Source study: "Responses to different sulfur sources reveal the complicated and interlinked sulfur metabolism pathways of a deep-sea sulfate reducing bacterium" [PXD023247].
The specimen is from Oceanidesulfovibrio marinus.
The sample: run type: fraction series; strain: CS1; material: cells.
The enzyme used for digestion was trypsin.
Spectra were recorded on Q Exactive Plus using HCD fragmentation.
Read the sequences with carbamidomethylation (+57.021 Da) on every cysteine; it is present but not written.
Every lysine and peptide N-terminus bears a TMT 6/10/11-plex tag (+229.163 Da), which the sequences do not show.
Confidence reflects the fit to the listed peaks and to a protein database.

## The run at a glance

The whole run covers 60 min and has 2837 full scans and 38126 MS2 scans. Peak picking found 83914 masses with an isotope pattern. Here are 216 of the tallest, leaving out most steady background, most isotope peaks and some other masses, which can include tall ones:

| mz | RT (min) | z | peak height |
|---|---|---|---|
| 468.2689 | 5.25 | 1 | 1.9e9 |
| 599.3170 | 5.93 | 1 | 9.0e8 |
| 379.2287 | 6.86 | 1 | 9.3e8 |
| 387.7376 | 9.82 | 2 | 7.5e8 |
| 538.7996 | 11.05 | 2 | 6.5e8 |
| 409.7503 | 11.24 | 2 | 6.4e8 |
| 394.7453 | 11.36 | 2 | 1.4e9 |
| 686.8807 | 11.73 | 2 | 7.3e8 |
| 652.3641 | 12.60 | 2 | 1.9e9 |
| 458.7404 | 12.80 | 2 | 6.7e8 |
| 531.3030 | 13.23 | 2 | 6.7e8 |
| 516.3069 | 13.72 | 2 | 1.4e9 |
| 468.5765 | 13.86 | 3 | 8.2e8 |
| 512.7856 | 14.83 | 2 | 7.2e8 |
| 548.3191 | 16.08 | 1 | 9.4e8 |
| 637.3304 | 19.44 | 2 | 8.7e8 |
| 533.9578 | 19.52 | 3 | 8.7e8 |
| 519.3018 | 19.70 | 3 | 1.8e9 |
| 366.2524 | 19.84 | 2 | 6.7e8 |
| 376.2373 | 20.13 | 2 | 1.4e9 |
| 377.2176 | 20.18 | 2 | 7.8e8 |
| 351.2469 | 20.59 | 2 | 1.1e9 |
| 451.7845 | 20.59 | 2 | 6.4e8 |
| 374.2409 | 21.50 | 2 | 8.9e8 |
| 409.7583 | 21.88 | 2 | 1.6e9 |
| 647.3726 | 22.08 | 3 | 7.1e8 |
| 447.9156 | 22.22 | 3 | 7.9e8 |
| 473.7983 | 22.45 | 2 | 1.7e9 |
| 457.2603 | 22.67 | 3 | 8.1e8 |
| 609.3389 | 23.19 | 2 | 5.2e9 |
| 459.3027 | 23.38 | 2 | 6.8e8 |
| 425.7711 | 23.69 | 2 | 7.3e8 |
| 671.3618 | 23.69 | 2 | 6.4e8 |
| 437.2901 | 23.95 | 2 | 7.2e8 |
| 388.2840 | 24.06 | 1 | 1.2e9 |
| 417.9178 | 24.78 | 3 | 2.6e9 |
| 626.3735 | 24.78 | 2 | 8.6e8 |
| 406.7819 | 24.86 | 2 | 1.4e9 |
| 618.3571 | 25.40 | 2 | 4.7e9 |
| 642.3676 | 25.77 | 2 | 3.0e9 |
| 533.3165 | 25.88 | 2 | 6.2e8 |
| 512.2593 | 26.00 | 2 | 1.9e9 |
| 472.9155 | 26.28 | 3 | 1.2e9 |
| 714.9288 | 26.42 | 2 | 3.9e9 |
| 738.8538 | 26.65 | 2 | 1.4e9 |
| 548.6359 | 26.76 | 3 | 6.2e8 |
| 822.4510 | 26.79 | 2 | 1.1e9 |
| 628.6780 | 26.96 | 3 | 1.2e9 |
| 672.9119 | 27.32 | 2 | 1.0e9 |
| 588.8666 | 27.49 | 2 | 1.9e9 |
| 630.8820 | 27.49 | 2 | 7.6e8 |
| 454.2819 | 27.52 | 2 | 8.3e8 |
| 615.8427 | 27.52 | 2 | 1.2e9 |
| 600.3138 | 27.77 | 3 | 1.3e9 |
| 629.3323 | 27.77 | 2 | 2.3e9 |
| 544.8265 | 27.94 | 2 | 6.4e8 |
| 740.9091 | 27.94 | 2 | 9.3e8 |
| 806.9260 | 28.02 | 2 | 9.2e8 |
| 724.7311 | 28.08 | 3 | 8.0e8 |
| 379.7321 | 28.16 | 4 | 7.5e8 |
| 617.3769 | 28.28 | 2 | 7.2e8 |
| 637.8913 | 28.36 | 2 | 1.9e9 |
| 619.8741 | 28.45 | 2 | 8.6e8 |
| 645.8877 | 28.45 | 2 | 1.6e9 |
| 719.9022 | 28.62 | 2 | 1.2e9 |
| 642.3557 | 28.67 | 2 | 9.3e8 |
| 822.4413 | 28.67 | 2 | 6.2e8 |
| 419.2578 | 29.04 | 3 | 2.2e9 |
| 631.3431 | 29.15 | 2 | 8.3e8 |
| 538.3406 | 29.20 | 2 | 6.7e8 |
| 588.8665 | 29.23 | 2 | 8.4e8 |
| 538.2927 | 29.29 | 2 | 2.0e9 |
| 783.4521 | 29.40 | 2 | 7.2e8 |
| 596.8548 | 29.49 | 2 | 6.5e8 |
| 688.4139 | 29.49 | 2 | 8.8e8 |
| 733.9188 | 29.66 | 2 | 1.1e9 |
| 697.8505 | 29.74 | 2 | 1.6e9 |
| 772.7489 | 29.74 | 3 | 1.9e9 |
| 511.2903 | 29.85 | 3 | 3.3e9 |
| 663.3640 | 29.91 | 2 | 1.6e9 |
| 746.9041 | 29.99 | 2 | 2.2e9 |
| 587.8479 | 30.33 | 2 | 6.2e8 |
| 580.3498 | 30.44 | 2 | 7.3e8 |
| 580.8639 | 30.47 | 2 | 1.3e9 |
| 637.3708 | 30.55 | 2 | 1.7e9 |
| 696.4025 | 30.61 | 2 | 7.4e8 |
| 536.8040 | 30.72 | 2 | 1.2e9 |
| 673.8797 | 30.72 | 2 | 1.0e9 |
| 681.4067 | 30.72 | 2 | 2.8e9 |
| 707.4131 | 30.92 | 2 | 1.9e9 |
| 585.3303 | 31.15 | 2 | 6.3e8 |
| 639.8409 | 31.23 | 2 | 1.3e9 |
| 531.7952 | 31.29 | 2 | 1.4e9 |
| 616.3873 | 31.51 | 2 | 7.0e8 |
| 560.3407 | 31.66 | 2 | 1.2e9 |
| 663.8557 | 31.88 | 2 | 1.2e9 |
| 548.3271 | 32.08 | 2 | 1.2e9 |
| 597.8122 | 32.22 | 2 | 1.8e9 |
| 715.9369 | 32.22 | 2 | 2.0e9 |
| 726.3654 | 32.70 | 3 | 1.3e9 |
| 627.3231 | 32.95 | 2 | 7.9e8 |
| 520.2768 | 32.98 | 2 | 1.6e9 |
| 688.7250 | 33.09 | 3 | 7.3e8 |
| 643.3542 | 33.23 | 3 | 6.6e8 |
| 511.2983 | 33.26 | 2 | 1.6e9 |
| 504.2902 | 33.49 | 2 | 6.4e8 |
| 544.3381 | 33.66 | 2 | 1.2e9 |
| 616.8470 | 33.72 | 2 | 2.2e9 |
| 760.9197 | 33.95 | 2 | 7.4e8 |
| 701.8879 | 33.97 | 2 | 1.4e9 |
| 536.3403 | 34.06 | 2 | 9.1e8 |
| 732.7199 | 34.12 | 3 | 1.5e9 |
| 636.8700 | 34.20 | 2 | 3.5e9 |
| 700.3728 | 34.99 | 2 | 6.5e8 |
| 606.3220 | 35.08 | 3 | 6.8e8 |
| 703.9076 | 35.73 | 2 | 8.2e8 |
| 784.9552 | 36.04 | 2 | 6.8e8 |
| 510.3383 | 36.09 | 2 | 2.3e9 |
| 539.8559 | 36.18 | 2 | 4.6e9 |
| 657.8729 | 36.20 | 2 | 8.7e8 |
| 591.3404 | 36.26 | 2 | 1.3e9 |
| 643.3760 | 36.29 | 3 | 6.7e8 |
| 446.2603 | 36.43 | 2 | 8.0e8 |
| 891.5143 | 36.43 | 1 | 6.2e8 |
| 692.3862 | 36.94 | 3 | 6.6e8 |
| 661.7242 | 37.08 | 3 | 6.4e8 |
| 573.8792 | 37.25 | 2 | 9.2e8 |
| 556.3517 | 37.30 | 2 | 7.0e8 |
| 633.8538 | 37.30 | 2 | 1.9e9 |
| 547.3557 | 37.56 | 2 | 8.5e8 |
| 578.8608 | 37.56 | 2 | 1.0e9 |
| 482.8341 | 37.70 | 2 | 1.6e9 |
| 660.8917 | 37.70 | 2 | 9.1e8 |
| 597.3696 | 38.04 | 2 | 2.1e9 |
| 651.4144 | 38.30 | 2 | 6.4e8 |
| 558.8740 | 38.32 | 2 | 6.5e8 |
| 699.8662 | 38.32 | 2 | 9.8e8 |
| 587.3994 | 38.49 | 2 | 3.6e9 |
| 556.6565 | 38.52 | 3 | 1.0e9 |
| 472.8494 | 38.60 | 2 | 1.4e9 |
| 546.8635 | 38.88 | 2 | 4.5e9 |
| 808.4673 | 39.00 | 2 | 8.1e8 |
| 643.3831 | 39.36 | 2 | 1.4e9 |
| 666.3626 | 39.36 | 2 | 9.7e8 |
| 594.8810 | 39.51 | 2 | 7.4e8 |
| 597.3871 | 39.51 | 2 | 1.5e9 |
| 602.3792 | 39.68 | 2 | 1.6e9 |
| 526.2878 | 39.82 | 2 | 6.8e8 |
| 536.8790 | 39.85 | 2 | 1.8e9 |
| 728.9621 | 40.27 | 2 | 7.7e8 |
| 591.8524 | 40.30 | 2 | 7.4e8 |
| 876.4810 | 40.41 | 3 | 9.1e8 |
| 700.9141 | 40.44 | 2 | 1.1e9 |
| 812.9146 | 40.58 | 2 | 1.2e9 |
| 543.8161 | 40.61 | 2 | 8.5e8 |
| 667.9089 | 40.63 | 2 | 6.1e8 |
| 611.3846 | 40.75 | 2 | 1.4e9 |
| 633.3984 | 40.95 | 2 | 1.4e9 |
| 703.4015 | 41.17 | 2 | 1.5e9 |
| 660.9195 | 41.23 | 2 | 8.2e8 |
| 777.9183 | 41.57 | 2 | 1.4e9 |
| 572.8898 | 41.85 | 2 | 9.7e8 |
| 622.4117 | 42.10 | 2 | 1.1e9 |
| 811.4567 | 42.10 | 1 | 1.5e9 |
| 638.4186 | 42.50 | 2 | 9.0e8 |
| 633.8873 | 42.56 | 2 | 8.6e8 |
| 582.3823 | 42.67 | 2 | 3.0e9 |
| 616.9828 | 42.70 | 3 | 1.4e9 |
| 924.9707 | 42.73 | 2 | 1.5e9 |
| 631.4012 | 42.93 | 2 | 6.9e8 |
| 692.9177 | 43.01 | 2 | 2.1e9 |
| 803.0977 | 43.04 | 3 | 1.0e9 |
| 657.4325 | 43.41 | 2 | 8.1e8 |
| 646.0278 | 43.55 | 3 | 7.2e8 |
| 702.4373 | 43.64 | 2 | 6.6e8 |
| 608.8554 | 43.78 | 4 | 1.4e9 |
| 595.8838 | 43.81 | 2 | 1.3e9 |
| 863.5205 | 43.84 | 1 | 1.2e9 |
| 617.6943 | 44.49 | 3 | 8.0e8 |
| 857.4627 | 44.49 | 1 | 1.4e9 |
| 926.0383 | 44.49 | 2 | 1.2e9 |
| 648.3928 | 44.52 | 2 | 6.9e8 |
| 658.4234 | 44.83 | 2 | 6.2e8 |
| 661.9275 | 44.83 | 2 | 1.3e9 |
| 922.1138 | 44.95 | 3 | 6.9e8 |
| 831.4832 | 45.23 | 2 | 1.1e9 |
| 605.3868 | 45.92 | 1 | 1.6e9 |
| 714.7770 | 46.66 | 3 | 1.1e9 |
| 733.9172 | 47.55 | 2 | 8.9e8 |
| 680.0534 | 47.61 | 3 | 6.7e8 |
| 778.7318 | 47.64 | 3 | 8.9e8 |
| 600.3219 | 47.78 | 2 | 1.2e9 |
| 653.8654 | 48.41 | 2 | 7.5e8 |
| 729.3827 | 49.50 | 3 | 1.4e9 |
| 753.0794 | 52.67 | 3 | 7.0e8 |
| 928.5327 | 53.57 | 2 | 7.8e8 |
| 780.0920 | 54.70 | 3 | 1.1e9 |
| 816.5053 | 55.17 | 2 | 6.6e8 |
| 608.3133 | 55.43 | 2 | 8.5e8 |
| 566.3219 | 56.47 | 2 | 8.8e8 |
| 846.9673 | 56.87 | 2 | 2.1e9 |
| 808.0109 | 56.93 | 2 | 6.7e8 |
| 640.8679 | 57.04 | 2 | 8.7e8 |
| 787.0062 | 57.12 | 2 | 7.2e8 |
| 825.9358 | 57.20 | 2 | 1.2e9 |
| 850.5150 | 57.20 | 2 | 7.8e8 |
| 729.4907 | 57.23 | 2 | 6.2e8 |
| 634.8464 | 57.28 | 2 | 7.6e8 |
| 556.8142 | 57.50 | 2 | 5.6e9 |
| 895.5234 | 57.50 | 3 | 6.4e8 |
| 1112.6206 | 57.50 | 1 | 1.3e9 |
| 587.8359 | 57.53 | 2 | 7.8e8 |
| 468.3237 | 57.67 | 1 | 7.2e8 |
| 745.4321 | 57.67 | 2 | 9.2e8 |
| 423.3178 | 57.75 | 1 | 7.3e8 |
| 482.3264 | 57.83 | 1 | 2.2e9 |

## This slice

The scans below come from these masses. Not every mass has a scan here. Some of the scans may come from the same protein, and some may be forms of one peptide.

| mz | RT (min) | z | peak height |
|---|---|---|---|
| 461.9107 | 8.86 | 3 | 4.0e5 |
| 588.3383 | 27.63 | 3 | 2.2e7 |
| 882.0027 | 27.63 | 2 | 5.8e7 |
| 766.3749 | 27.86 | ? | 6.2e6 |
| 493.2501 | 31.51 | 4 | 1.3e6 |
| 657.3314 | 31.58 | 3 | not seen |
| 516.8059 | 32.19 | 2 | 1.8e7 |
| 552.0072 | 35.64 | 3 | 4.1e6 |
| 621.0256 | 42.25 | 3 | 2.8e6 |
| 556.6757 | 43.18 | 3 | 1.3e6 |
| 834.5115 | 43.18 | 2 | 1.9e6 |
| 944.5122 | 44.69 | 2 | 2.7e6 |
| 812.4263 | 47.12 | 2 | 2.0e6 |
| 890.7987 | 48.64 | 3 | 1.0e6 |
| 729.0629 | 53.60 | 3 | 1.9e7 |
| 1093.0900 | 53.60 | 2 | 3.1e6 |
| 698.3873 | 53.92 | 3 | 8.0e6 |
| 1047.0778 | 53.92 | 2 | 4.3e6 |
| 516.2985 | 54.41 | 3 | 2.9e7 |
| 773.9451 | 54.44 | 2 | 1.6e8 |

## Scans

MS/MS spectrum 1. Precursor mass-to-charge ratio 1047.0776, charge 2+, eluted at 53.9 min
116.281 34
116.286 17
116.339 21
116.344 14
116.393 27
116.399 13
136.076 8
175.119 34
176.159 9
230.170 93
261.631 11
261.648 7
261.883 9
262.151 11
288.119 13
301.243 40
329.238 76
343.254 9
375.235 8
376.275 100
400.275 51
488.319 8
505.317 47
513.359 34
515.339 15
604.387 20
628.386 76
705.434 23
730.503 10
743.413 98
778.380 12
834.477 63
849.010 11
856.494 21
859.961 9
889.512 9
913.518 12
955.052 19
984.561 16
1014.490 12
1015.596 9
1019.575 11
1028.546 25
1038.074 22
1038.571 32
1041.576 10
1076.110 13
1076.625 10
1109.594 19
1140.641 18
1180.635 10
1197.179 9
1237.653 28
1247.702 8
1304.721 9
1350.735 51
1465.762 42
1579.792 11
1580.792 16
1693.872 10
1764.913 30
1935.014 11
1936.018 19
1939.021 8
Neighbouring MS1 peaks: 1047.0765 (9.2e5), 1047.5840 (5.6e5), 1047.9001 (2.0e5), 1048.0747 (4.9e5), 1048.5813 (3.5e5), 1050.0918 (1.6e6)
Interpreted peaks: {"Y immonium": 136.076, "y(1)": 175.119, "intact tag": 230.170, "y(2)": 262.151, "a(1)": 301.243, "b(1)": 329.238, "y(3)": 375.235, "b(2)": 400.275, "y(4)": 488.319, "b(3)": 513.359, "b(4)": 628.386, "b(5)": 743.413, "b(6)": 856.494, "y(8)": 889.512, "b(7)": 913.518, "b(8)": 984.561, "precursor-18^2": 1038.074, "precursor-18^2 iso1": 1038.571, "b(9)": 1041.576, "y(10)": 1109.594, "y(11)": 1180.635, "y(12)": 1237.653, "y(13)": 1350.735, "y(14)": 1465.762, "y(15)": 1580.792, "y(16)": 1693.872, "y(17)": 1764.913}
Candidates, best first:
- VALDDLGAGYSSLNLLSR: very strong, 99%
From: EAL domain-containing protein (E8L03_16205, A0ABX6NII4)

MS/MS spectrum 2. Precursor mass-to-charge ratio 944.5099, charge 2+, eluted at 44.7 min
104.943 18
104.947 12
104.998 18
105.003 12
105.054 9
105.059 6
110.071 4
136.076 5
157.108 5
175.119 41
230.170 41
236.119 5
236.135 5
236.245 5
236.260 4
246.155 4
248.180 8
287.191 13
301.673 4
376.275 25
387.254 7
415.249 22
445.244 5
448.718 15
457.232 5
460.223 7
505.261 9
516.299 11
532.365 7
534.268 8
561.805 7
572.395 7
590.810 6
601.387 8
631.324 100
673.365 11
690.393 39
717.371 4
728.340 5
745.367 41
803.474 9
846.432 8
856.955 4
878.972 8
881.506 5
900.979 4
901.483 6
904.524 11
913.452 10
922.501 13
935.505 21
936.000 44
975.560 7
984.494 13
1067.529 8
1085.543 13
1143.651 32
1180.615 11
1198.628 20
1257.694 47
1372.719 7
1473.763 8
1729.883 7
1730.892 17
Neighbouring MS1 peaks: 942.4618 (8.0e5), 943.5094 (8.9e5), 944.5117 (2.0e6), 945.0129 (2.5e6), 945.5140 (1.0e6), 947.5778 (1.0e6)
Interpreted peaks: {"y(1)-18": 157.108, "y(1)": 175.119, "intact tag": 230.170, "y(2)": 246.155, "b(1)": 287.191, "a(2)": 387.254, "b(2)": 415.249, "int IPSF": 445.244, "b(3)": 516.299, "b(4)": 631.324, "y(6)-17": 673.365, "y(6)": 690.393, "a(5)": 717.371, "b(5)-17": 728.340, "b(5)": 745.367, "y(7)": 803.474, "y(8)": 904.524, "b(7)": 913.452, "precursor-18^2": 935.505, "precursor-17^2": 936.000, "y(9)": 975.560, "b(8)": 984.494, "b(9)-18": 1067.529, "b(9)": 1085.543, "y(11)": 1143.651, "b(10)-18": 1180.615, "b(10)": 1198.628, "y(12)": 1257.694, "y(13)": 1372.719, "y(14)": 1473.763}
Candidates, best first:
- GQTDNPAATIPSFLAR: very strong, 99%
From: SGNH/GDSL hydrolase family protein (DQK91_13240, A0A6P1ZFD4)

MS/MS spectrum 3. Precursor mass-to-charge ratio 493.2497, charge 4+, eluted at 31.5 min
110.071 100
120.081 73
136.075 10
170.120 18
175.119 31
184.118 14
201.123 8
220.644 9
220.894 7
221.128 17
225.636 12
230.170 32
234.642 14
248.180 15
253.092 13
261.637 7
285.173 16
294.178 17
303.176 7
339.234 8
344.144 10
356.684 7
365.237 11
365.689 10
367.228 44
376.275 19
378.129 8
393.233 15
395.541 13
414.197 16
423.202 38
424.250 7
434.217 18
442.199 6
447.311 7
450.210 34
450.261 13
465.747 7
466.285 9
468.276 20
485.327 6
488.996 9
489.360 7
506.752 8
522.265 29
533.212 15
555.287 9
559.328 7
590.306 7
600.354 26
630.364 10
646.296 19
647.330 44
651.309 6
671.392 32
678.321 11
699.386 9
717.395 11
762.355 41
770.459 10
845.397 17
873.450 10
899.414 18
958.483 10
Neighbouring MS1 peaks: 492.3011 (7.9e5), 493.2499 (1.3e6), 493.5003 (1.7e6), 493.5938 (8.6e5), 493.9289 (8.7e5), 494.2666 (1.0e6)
Interpreted peaks: {"H immonium": 110.071, "F immonium": 120.081, "y(1)": 175.119, "b(1)^2": 184.118, "b(2)-18^2": 225.636, "intact tag": 230.170, "b(2)^2": 234.642, "int HD": 253.092, "y(2)": 303.176, "a(1)": 339.234, "int DDI": 344.144, "b(4)-18^2": 356.684, "b(4)^2": 365.689, "b(1)": 367.228, "int FDD": 378.129, "b(5)-18^2": 414.197, "b(5)^2": 423.202, "y(3)": 434.217, "y(8)^2": 450.210, "b(2)-18": 450.261, "b(2)": 468.276, "precursor-17^4": 488.996, "y(9)^2": 506.752, "y(5)": 590.306, "y(6)": 647.330, "y(12)^2": 678.321, "y(7)": 762.355, "b(5)": 845.397, "y(8)": 899.414, "b(6)": 958.483}
Candidates, best first:
- HTFDDIIHDGGVMQR: very strong, 99%
From: Fis family transcriptional regulator (DQK91_19200, A0A6P1ZC26)

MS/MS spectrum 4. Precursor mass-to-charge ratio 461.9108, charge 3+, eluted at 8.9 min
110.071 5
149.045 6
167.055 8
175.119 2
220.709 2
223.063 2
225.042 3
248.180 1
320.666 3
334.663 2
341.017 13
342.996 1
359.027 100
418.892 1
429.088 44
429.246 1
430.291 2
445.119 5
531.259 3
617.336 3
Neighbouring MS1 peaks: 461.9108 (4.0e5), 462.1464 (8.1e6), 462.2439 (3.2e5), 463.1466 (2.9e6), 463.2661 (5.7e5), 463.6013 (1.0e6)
Interpreted peaks: {"H immonium": 110.071, "y(1)": 175.119, "b(4)^2": 334.663, "b(3)": 531.259, "y(5)": 617.336}
Candidates, best first:
- GEDHVNNTLR: strong, 90%
From: Glutamate--tRNA ligase (gltX, A0ABX6NET2)

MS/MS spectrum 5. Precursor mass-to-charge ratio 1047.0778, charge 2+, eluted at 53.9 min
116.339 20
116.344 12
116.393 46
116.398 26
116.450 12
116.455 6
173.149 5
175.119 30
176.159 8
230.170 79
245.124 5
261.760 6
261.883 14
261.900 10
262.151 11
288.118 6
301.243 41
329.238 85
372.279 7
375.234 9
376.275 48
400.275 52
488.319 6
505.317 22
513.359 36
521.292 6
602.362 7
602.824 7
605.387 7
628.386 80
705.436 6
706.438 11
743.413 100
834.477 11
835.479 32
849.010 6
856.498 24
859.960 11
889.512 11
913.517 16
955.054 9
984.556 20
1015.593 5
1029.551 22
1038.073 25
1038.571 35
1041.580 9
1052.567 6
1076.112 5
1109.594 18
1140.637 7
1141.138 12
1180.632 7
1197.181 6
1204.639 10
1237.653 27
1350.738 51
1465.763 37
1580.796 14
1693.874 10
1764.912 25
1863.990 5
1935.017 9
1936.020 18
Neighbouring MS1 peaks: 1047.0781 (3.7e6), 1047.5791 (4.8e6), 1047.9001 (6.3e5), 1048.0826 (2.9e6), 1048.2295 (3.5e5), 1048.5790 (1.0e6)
Same precursor as scan 1 and at about the same time. The peaks in common include that scan's y(10), y(11), y(12), y(13), y(14), y(15), y(16) and y(17).
Interpreted peaks: {"y(1)": 175.119, "intact tag": 230.170, "y(2)-17": 245.124, "y(2)": 262.151, "a(1)": 301.243, "b(1)": 329.238, "a(2)": 372.279, "y(3)": 375.234, "b(2)": 400.275, "y(4)": 488.319, "b(3)": 513.359, "y(5)": 602.362, "b(4)": 628.386, "b(5)": 743.413, "b(6)": 856.498, "y(8)": 889.512, "b(7)": 913.517, "b(8)": 984.556, "precursor-18^2": 1038.073, "precursor-17^2": 1038.571, "b(9)": 1041.580, "y(9)": 1052.567, "y(10)": 1109.594, "y(11)": 1180.632, "b(10)": 1204.639, "y(12)": 1237.653, "y(13)": 1350.738, "y(14)": 1465.763, "y(15)": 1580.796, "y(16)": 1693.874, "y(17)": 1764.912}
Candidates, best first:
- VALDDLGAGYSSLNLLSR: very strong, 99%
From: EAL domain-containing protein (E8L03_16205, A0ABX6NII4)

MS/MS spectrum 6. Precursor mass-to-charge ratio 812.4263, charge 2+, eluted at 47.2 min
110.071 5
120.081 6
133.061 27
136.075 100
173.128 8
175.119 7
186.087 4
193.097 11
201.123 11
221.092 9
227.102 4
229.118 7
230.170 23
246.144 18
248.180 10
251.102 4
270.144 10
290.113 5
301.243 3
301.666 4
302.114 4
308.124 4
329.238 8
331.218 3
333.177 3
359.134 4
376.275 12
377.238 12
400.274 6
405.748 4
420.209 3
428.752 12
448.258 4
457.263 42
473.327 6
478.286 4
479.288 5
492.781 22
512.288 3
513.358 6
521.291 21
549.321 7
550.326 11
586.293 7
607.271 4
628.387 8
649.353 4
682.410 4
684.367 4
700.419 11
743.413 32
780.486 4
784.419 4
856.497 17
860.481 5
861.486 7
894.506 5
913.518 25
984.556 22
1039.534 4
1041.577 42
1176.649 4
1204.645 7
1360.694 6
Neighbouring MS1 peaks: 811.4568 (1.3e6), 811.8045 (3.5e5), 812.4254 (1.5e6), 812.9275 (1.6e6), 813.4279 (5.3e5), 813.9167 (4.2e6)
Against scan 1, this peptide measures about 469.30 Da lighter. Shared peaks include scan 1's b(2), b(3), b(4), b(5), b(6), b(7), b(8) and b(9). Moved by the same mass: that scan's y(8) to 420.209 (y(4) here).
Interpreted peaks: {"y(1)": 133.061, "Y immonium": 136.075, "int SL-28": 173.128, "int GAG": 186.087, "int GY-28": 193.097, "int SL": 201.123, "int GY": 221.092, "y(2)-17": 229.118, "intact tag": 230.170, "y(2)": 246.144, "int YS": 251.102, "int GYS-18": 290.113, "a(1)": 301.243, "int GYS": 308.124, "b(1)": 329.238, "y(3)": 333.177, "b(2)": 400.274, "y(4)": 420.209, "b(3)": 513.358, "b(4)": 628.387, "b(5)": 743.413, "b(6)": 856.497, "b(7)": 913.518, "b(8)": 984.556, "b(9)": 1041.577, "a(10)": 1176.649, "b(10)": 1204.645, "b(12)-18": 1360.694}
Candidates, best first:
- VALDDLGAGYSSLN: very strong, 99%
From: EAL domain-containing protein (E8L03_16205, A0ABX6NII4)

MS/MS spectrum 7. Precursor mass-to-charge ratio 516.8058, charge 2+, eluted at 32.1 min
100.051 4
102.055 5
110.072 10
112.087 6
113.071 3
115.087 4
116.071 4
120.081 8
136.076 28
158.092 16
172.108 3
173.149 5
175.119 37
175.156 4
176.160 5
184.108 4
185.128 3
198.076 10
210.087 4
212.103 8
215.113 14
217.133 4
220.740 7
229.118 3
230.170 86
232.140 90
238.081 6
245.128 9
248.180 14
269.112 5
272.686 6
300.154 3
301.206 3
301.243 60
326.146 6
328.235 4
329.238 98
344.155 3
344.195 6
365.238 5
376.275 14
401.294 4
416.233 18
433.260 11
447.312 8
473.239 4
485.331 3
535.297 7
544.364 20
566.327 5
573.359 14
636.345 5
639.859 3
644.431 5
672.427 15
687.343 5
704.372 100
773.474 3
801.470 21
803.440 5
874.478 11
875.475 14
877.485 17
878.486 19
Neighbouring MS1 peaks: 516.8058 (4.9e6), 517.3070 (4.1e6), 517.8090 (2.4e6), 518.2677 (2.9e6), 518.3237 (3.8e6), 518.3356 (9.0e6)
Interpreted peaks: {"E immonium": 102.055, "R-17 immonium": 112.087, "F immonium": 120.081, "y(1)-17": 158.092, "y(1)": 175.119, "y(2)-17": 215.113, "int PF-28": 217.133, "int VE": 229.118, "intact tag": 230.170, "y(2)": 232.140, "int PF": 245.128, "a(1)": 301.243, "b(1)": 329.238, "y(3)-17": 344.155, "int PFV": 344.195, "int PFVE": 473.239, "b(3)": 573.359, "a(4)": 644.431, "b(4)": 672.427, "y(6)-17": 687.343, "y(6)": 704.372, "a(5)": 773.474, "b(5)": 801.470}
Candidates, best first:
- VPFVEGR: very strong, 98%
From: Type I-C CRISPR-associated protein Cas8c/Csd1 (cas8c, A0ABX6NI11)

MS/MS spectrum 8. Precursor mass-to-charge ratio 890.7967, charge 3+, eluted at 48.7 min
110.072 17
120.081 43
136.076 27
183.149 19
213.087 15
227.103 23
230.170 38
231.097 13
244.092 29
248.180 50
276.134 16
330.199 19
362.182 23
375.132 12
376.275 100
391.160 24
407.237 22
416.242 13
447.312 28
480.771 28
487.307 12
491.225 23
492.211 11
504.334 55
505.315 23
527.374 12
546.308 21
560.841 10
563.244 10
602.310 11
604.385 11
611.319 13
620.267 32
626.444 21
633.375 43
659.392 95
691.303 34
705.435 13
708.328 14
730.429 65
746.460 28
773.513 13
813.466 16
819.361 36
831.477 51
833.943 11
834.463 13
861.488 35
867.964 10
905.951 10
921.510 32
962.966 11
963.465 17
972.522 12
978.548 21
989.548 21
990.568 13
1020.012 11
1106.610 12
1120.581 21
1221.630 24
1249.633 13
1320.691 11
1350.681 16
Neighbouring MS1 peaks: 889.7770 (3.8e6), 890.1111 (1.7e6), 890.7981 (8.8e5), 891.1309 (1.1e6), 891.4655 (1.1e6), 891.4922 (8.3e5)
Interpreted peaks: {"F immonium": 120.081, "int TE-18": 213.087, "intact tag": 230.170, "int TE": 231.097, "int QD": 244.092, "int FQ": 276.134, "int MQD": 375.132, "y(1)": 376.275, "int FQD": 391.160, "y(2)-17": 487.307, "int TFQD": 492.211, "y(2)": 504.334, "b(4)": 546.308, "y(3)": 633.375, "b(5)": 659.392, "b(6)": 730.429, "y(4)": 746.460, "b(7)-18": 813.466, "b(7)": 831.477, "y(5)": 861.488, "y(6)-17": 972.522, "b(8)": 978.548, "y(6)": 989.548, "b(9)": 1106.610, "y(7)": 1120.581, "b(10)": 1221.630, "y(8)": 1249.633, "b(11)": 1320.691, "y(9)": 1350.681}
Candidates, best first:
- TSGAIATFQDVTEMQDLEQK: very strong, 99%
From: Fis family transcriptional regulator (DQK91_19200, A0A6P1ZC26)

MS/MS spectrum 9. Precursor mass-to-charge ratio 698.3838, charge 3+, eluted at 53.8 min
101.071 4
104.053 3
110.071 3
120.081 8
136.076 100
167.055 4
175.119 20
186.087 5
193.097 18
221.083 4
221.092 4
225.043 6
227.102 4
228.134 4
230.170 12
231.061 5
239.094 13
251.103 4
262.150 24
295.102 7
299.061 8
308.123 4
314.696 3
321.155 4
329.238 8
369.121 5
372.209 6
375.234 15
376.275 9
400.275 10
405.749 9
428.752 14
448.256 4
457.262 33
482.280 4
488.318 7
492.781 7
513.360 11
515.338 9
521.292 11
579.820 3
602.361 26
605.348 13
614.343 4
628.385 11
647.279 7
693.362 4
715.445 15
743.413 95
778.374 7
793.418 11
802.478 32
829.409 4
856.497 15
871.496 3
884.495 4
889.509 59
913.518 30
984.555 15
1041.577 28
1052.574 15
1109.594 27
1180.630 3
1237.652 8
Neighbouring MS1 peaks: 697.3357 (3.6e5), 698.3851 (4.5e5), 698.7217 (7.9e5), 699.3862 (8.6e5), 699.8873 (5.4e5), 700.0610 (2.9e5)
Same neutral mass as scan 1, at another charge and at about the same time. Recurring here: scan 1's y(1), y(2), y(3), y(4), y(8), y(10), y(11) and y(12).
Interpreted peaks: {"Y immonium": 136.076, "y(1)": 175.119, "int GAG": 186.087, "int GY-28": 193.097, "int GY": 221.092, "int LN": 228.134, "intact tag": 230.170, "int DD": 231.061, "int YS": 251.103, "y(2)": 262.150, "int GYS": 308.123, "b(1)": 329.238, "y(3)": 375.234, "b(2)": 400.275, "y(4)": 488.318, "b(3)": 513.360, "y(5)": 602.361, "b(4)": 628.385, "y(6)": 715.445, "b(5)": 743.413, "y(7)": 802.478, "b(6)": 856.497, "y(8)-18": 871.496, "y(8)": 889.509, "b(7)": 913.518, "b(8)": 984.555, "b(9)": 1041.577, "y(9)": 1052.574, "y(10)": 1109.594, "y(11)": 1180.630, "y(12)": 1237.652}
Candidates, best first:
- VALDDLGAGYSSLNLLSR: very strong, 99%
From: EAL domain-containing protein (E8L03_16205, A0ABX6NII4)

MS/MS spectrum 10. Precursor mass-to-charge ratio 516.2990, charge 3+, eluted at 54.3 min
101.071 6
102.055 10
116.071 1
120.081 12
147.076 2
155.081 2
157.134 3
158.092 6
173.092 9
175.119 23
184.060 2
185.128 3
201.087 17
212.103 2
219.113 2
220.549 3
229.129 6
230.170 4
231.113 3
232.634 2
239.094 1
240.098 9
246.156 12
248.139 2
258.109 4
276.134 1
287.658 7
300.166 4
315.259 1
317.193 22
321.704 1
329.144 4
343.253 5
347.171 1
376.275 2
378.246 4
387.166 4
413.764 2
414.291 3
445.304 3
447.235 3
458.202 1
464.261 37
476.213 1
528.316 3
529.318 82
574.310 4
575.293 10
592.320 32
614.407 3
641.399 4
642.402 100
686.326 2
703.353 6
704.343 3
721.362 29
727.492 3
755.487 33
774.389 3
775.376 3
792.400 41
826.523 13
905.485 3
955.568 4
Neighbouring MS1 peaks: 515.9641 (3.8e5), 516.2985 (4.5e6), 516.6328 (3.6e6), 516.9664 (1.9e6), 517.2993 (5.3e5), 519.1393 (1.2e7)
Interpreted peaks: {"Q immonium": 101.071, "E immonium": 102.055, "F immonium": 120.081, "int LA-28": 157.134, "y(1)-17": 158.092, "int AE-28": 173.092, "y(1)": 175.119, "int LA": 185.128, "int AE": 201.087, "int FA": 219.113, "y(2)-17": 229.129, "intact tag": 230.170, "y(4)^2": 232.634, "int EQ-18": 240.098, "y(2)": 246.156, "int QF-28": 248.139, "int EQ": 258.109, "int QF": 276.134, "y(3)-17": 300.166, "a(1)": 315.259, "y(3)": 317.193, "int AEQ": 329.144, "b(1)": 343.253, "int QFA": 347.171, "b(2)": 414.291, "y(4)-17": 447.235, "y(4)": 464.261, "int AEQF": 476.213, "b(3)": 529.318, "y(5)-17": 575.293, "y(5)": 592.320, "a(4)": 614.407, "b(4)": 642.402, "y(6)-18": 703.353, "y(6)-17": 704.343, "y(6)": 721.362, "a(5)": 727.492, "b(5)": 755.487, "y(7)-18": 774.389, "y(7)-17": 775.376, "y(7)": 792.400, "b(6)": 826.523, "y(8)": 905.485, "b(7)": 955.568}
Candidates, best first:
- LADLLAEQFAAR: very strong, 99%
From: Glutamate--tRNA ligase (gltX, A0ABX6NET2)

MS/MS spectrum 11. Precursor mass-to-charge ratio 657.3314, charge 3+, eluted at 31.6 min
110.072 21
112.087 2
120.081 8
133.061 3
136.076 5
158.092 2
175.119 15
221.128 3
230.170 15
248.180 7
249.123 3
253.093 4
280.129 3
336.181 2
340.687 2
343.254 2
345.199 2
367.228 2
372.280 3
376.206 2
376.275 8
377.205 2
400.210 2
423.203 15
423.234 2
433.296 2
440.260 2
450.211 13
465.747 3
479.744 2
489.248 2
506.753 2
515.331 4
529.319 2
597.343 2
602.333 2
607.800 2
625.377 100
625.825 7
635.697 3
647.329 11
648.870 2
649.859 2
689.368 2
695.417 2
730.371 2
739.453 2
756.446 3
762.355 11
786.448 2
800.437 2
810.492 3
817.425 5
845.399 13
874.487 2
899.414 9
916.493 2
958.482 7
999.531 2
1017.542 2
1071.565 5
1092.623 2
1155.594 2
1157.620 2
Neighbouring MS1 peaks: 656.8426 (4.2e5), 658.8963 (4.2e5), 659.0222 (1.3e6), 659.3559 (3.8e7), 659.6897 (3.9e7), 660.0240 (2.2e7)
The same neutral mass as scan 3, at another charge and at about the same time. The peaks in common include that scan's b(5)^2, b(6), y(1), y(6), y(7), y(8), y(8)^2 and y(9)^2.
Interpreted peaks: {"H immonium": 110.072, "R-17 immonium": 112.087, "F immonium": 120.081, "y(1)-17": 158.092, "y(1)": 175.119, "intact tag": 230.170, "b(1)": 367.228, "b(5)^2": 423.203, "y(8)^2": 450.211, "b(6)^2": 479.744, "y(9)^2": 506.753, "y(6)": 647.329, "b(4)": 730.371, "y(7)": 762.355, "b(5)": 845.399, "y(8)": 899.414, "b(6)": 958.482, "b(7)": 1071.565}
Candidates, best first:
- HTFDDIIHDGGVMQR: very strong, 99%
From: Fis family transcriptional regulator (DQK91_19200, A0A6P1ZC26)

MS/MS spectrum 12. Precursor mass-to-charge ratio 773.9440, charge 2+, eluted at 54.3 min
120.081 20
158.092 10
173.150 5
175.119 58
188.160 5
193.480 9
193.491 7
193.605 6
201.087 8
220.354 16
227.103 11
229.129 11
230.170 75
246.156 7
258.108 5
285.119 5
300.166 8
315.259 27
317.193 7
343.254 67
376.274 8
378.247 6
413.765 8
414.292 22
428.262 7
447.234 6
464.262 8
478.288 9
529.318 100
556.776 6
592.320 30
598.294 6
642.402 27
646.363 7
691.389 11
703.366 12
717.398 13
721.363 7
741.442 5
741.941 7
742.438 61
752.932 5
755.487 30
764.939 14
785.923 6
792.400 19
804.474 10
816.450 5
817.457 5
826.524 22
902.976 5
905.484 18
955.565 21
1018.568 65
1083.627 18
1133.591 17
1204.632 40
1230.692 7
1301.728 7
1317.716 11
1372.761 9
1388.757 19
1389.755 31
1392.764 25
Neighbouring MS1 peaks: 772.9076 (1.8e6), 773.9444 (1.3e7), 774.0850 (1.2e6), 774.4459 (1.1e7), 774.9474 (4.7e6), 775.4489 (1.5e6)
Same neutral mass as scan 10, at another charge and at about the same time. Shared peaks include scan 10's y(1), y(2), y(3), y(4), y(5), y(6), y(7) and y(8).
Interpreted peaks: {"F immonium": 120.081, "y(1)-17": 158.092, "y(1)": 175.119, "int AE": 201.087, "y(2)-17": 229.129, "intact tag": 230.170, "y(2)": 246.156, "int EQ": 258.108, "y(3)-17": 300.166, "a(1)": 315.259, "y(3)": 317.193, "b(1)": 343.254, "b(2)": 414.292, "y(4)-17": 447.234, "y(4)": 464.262, "b(3)": 529.318, "y(5)": 592.320, "b(4)": 642.402, "y(6)": 721.363, "b(5)": 755.487, "precursor-18^2": 764.939, "y(7)": 792.400, "b(6)": 826.524, "y(8)": 905.484, "b(7)": 955.565, "y(9)": 1018.568, "b(8)": 1083.627, "y(10)": 1133.591, "y(11)": 1204.632, "b(9)": 1230.692, "b(10)": 1301.728, "b(11)": 1372.761}
Candidates, best first:
- LADLLAEQFAAR: very strong, 99%
From: Glutamate--tRNA ligase (gltX, A0ABX6NET2)

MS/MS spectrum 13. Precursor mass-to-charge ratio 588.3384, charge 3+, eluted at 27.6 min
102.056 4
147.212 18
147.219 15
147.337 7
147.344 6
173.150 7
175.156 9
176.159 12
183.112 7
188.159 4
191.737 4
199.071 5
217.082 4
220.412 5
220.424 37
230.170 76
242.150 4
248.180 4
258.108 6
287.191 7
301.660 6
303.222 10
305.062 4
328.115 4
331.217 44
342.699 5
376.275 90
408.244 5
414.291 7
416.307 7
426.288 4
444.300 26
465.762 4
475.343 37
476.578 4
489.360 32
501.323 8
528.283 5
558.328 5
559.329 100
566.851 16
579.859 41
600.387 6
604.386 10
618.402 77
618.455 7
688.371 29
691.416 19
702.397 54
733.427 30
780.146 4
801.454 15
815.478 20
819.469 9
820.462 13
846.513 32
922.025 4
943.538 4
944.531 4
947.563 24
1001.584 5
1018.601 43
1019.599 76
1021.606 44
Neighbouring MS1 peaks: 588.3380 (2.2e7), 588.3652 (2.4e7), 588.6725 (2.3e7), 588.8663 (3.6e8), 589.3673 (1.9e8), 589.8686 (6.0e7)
Interpreted peaks: {"E immonium": 102.056, "intact tag": 230.170, "y(1)": 376.275, "b(2)": 414.291, "y(6)-18^2": 465.762, "y(2)": 475.343, "b(3)": 501.323, "y(3)": 604.386, "y(4)": 691.416, "b(5)": 702.397, "b(6)": 815.478, "y(5)": 820.462, "b(7)": 943.538}
Candidates, best first:
- ALSSNIQESEVK: very strong, 99%
From: Type I-C CRISPR-associated protein Cas8c/Csd1 (cas8c, A0ABX6NI11)

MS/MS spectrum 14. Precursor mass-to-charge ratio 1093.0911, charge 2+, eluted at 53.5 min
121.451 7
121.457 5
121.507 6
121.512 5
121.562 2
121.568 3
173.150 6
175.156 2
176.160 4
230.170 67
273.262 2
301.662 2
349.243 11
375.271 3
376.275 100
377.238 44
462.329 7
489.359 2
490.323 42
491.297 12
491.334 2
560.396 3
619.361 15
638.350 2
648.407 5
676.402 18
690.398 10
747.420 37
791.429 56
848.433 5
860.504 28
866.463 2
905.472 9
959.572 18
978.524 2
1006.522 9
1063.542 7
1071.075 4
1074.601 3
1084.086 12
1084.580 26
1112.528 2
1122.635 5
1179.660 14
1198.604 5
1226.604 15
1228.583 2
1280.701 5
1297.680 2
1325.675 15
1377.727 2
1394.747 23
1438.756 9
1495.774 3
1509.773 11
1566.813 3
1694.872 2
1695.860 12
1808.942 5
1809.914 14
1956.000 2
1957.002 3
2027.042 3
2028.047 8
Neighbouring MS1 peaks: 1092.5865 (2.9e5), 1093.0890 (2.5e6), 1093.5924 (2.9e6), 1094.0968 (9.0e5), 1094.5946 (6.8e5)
Interpreted peaks: {"intact tag": 230.170, "a(1)": 349.243, "y(1)": 376.275, "b(1)": 377.238, "a(2)": 462.329, "b(2)": 490.323, "y(3)": 619.361, "a(3)": 648.407, "b(3)": 676.402, "y(4)": 690.398, "y(5)": 747.420, "b(4)": 791.429, "y(13)^2": 848.433, "y(6)": 860.504, "b(5)": 905.472, "y(7)": 959.572, "a(6)": 978.524, "b(6)": 1006.522, "b(7)": 1063.542, "precursor-18^2": 1084.086, "precursor-17^2": 1084.580, "y(8)": 1122.635, "y(9)": 1179.660, "a(8)": 1198.604, "b(8)": 1226.604, "y(10)": 1280.701, "a(9)": 1297.680, "b(9)": 1325.675, "y(11)-17": 1377.727, "y(11)": 1394.747, "b(10)": 1438.756, "b(11)": 1495.774, "y(12)": 1509.773, "b(12)": 1566.813, "b(13)": 1694.872, "y(13)": 1695.860, "y(14)": 1808.942, "b(14)": 1809.914}
Candidates, best first:
- FLWDNTGYVLGAQDK: very strong, 99%
From: Type I-C CRISPR-associated protein Cas8c/Csd1 (cas8c, A0ABX6NI11)

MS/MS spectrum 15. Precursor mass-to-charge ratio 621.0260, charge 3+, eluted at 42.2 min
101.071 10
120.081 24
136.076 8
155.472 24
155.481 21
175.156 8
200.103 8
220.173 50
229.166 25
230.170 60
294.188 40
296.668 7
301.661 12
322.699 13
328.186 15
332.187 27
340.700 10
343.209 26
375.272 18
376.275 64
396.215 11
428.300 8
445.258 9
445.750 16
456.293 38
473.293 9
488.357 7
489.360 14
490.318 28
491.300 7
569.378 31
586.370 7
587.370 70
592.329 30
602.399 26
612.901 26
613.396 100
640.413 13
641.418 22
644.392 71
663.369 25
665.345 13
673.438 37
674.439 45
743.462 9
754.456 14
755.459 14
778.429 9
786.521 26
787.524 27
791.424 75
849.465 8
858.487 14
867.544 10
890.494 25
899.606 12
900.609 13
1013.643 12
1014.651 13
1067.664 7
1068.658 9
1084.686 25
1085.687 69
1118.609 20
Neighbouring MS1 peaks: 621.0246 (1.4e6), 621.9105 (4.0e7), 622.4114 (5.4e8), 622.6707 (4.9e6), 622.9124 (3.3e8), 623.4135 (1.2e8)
Interpreted peaks: {"Q immonium": 101.071, "F immonium": 120.081, "intact tag": 230.170, "y(3)^2": 294.188, "y(4)^2": 322.699, "int VLD": 328.186, "y(1)": 376.275, "b(2)": 445.258, "y(2)-17": 473.293, "y(2)": 490.318, "y(3)": 587.370, "b(3)": 592.329, "y(4)": 644.392, "b(4)": 663.369, "y(5)": 743.462, "b(5)": 791.424, "y(6)": 858.487, "b(6)": 890.494, "b(8)": 1118.609}
Candidates, best first:
- SQFAQVLDVGPNK: very strong, 99%
From: Fis family transcriptional regulator (DQK91_19200, A0A6P1ZC26)

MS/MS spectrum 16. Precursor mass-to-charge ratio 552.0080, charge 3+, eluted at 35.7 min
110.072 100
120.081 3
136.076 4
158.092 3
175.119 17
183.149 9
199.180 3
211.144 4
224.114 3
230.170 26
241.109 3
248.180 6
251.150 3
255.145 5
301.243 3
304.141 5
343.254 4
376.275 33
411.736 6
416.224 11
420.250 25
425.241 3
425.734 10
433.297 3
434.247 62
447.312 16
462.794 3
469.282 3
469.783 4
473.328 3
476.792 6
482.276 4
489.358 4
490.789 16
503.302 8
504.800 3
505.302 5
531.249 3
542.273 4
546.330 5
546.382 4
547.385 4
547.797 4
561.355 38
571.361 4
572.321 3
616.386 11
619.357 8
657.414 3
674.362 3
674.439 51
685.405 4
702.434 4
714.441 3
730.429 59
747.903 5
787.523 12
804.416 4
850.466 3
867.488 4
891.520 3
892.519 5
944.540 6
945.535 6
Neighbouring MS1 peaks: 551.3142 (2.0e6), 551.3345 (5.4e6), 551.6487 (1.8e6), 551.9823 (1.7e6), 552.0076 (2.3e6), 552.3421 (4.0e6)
Interpreted peaks: {"H immonium": 110.072, "intact tag": 230.170, "int HL": 251.150, "y(1)": 376.275, "b(6)-18^2": 425.241, "b(6)-17^2": 425.734, "b(6)^2": 434.247, "y(2)": 447.312, "y(6)^2": 462.794, "b(7)-17^2": 482.276, "b(7)^2": 490.789, "b(3)": 503.302, "precursor-17^3": 546.330, "y(3)": 561.355, "b(4)": 616.386, "y(4)-17": 657.414, "y(4)": 674.439, "a(5)": 702.434, "b(5)": 730.429, "y(5)": 787.523, "b(6)-17": 850.466, "b(6)": 867.488}
Candidates, best first:
- TTALNHLLNAK: very strong, 99%
From: Type I-C CRISPR-associated protein Cas8c/Csd1 (cas8c, A0ABX6NI11)

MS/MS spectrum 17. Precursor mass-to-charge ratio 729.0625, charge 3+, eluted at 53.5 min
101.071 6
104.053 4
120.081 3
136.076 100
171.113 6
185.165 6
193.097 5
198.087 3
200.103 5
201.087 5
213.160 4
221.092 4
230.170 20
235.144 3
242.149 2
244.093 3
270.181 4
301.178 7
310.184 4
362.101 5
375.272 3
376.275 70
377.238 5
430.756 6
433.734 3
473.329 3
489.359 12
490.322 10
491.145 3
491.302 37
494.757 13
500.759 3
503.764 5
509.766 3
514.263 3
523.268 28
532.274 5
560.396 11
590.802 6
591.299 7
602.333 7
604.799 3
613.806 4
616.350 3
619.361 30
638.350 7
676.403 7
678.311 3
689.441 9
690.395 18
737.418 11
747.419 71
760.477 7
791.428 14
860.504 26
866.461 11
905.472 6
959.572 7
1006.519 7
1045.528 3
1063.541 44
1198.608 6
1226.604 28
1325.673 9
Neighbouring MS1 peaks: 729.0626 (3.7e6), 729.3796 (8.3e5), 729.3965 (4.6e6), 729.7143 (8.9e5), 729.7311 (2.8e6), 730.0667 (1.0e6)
Same neutral mass as scan 14, at another charge and at about the same time. Shared peaks include that scan's b(8), b(9), y(1), y(3), y(4), y(5), y(6) and y(7).
Interpreted peaks: {"Q immonium": 101.071, "F immonium": 120.081, "Y immonium": 136.076, "int LG": 171.113, "int VL-28": 185.165, "int GY-28": 193.097, "int AQ": 200.103, "int VL": 213.160, "int GY": 221.092, "intact tag": 230.170, "int LGA": 242.149, "int QD": 244.093, "int VLG": 270.181, "y(3)-18^2": 301.178, "y(3)^2": 310.184, "y(1)": 376.275, "b(1)": 377.238, "y(6)^2": 430.756, "b(2)": 490.322, "y(2)": 491.302, "y(3)-17": 602.333, "y(3)": 619.361, "b(3)": 676.403, "y(4)": 690.395, "y(5)": 747.419, "b(4)": 791.428, "y(6)": 860.504, "b(5)": 905.472, "y(7)": 959.572, "b(6)": 1006.519, "b(7)-18": 1045.528, "b(7)": 1063.541, "a(8)": 1198.608, "b(8)": 1226.604, "b(9)": 1325.673}
Candidates, best first:
- FLWDNTGYVLGAQDK: very strong, 99%
From: Type I-C CRISPR-associated protein Cas8c/Csd1 (cas8c, A0ABX6NI11)

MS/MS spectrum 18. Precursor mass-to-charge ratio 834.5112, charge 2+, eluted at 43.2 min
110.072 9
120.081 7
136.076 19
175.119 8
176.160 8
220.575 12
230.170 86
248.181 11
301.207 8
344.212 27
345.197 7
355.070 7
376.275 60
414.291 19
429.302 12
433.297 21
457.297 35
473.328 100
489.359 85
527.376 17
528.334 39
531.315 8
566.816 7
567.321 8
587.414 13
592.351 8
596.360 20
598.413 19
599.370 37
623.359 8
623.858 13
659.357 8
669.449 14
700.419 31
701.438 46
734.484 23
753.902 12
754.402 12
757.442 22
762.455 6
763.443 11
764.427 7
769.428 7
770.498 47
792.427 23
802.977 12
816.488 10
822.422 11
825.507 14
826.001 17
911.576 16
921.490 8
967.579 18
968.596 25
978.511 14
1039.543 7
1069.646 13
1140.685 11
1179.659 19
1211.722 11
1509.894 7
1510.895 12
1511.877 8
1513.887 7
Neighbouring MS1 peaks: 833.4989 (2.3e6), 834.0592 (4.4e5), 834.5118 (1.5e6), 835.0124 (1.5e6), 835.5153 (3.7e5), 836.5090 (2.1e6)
Interpreted peaks: {"intact tag": 230.170, "b(1)": 344.212, "y(1)": 376.275, "a(2)": 429.302, "b(2)": 457.297, "y(2)": 489.359, "b(3)": 528.334, "b(4)": 599.370, "b(5)": 700.419, "y(4)": 701.438, "b(6)": 757.442, "precursor-18^2": 825.507, "precursor-17^2": 826.001, "y(6)": 911.576, "b(8)": 967.579, "y(7)": 968.596, "y(8)": 1069.646, "y(9)": 1140.685, "b(10)": 1179.659, "y(10)": 1211.722}
Candidates, best first:
- NLAATGPLPDLK: very strong, 99%
From: Fis family transcriptional regulator (DQK91_19200, A0A6P1ZC26)

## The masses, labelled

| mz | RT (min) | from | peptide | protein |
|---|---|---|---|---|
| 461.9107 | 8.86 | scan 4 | GEDHVNNTLR | gltX |
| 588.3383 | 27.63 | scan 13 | ALSSNIQESEVK | cas8c |
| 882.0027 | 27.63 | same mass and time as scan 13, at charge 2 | ALSSNIQESEVK | cas8c |
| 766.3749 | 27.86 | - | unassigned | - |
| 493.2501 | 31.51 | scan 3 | HTFDDIIHDGGVMQR | Fis family transcriptional regulator (A0A6P1ZC26) |
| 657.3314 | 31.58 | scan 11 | HTFDDIIHDGGVMQR | Fis family transcriptional regulator (A0A6P1ZC26) |
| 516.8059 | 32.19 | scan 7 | VPFVEGR | cas8c |
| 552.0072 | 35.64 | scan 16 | TTALNHLLNAK | cas8c |
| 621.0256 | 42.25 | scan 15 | SQFAQVLDVGPNK | Fis family transcriptional regulator (A0A6P1ZC26) |
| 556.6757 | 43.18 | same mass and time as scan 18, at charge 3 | NLAATGPLPDLK | Fis family transcriptional regulator (A0A6P1ZC26) |
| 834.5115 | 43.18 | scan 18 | NLAATGPLPDLK | Fis family transcriptional regulator (A0A6P1ZC26) |
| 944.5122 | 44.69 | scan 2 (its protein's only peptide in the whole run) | GQTDNPAATIPSFLAR | SGNH/GDSL hydrolase family protein (A0A6P1ZFD4) (rests on one peptide) |
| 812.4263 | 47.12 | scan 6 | VALDDLGAGYSSLN | EAL domain-containing protein (A0ABX6NII4) |
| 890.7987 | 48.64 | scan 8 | TSGAIATFQDVTEMQDLEQK | Fis family transcriptional regulator (A0A6P1ZC26) |
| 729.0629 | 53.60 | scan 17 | FLWDNTGYVLGAQDK | cas8c |
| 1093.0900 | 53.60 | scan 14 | FLWDNTGYVLGAQDK | cas8c |
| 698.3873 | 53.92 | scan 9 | VALDDLGAGYSSLNLLSR | EAL domain-containing protein (A0ABX6NII4) |
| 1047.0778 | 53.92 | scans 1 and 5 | VALDDLGAGYSSLNLLSR | EAL domain-containing protein (A0ABX6NII4) |
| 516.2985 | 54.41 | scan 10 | LADLLAEQFAAR | gltX |
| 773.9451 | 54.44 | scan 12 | LADLLAEQFAAR | gltX |

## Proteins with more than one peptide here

- Scans 1, 5, 6 and 9: 2 peptides of EAL domain-containing protein (E8L03_16205, A0ABX6NII4). These scans cover residues 256-273 of its 355 residues.
- Scans 3, 8, 11, 15 and 18: 4 peptides of Fis family transcriptional regulator (DQK91_19200, A0A6P1ZC26). These scans cover residues 257-269, 283-302, 316-330 and 584-595 of its 645 residues.
- Scans 4, 10 and 12: 2 peptides of Glutamate--tRNA ligase (gltX, A0ABX6NET2). These scans cover residues 203-212 and 322-333 of its 468 residues.
- Scans 7, 13, 14, 16 and 17: 4 peptides of Type I-C CRISPR-associated protein Cas8c/Csd1 (cas8c, A0ABX6NI11). These scans cover residues 75-81, 89-103, 259-269 and 483-494 of its 623 residues.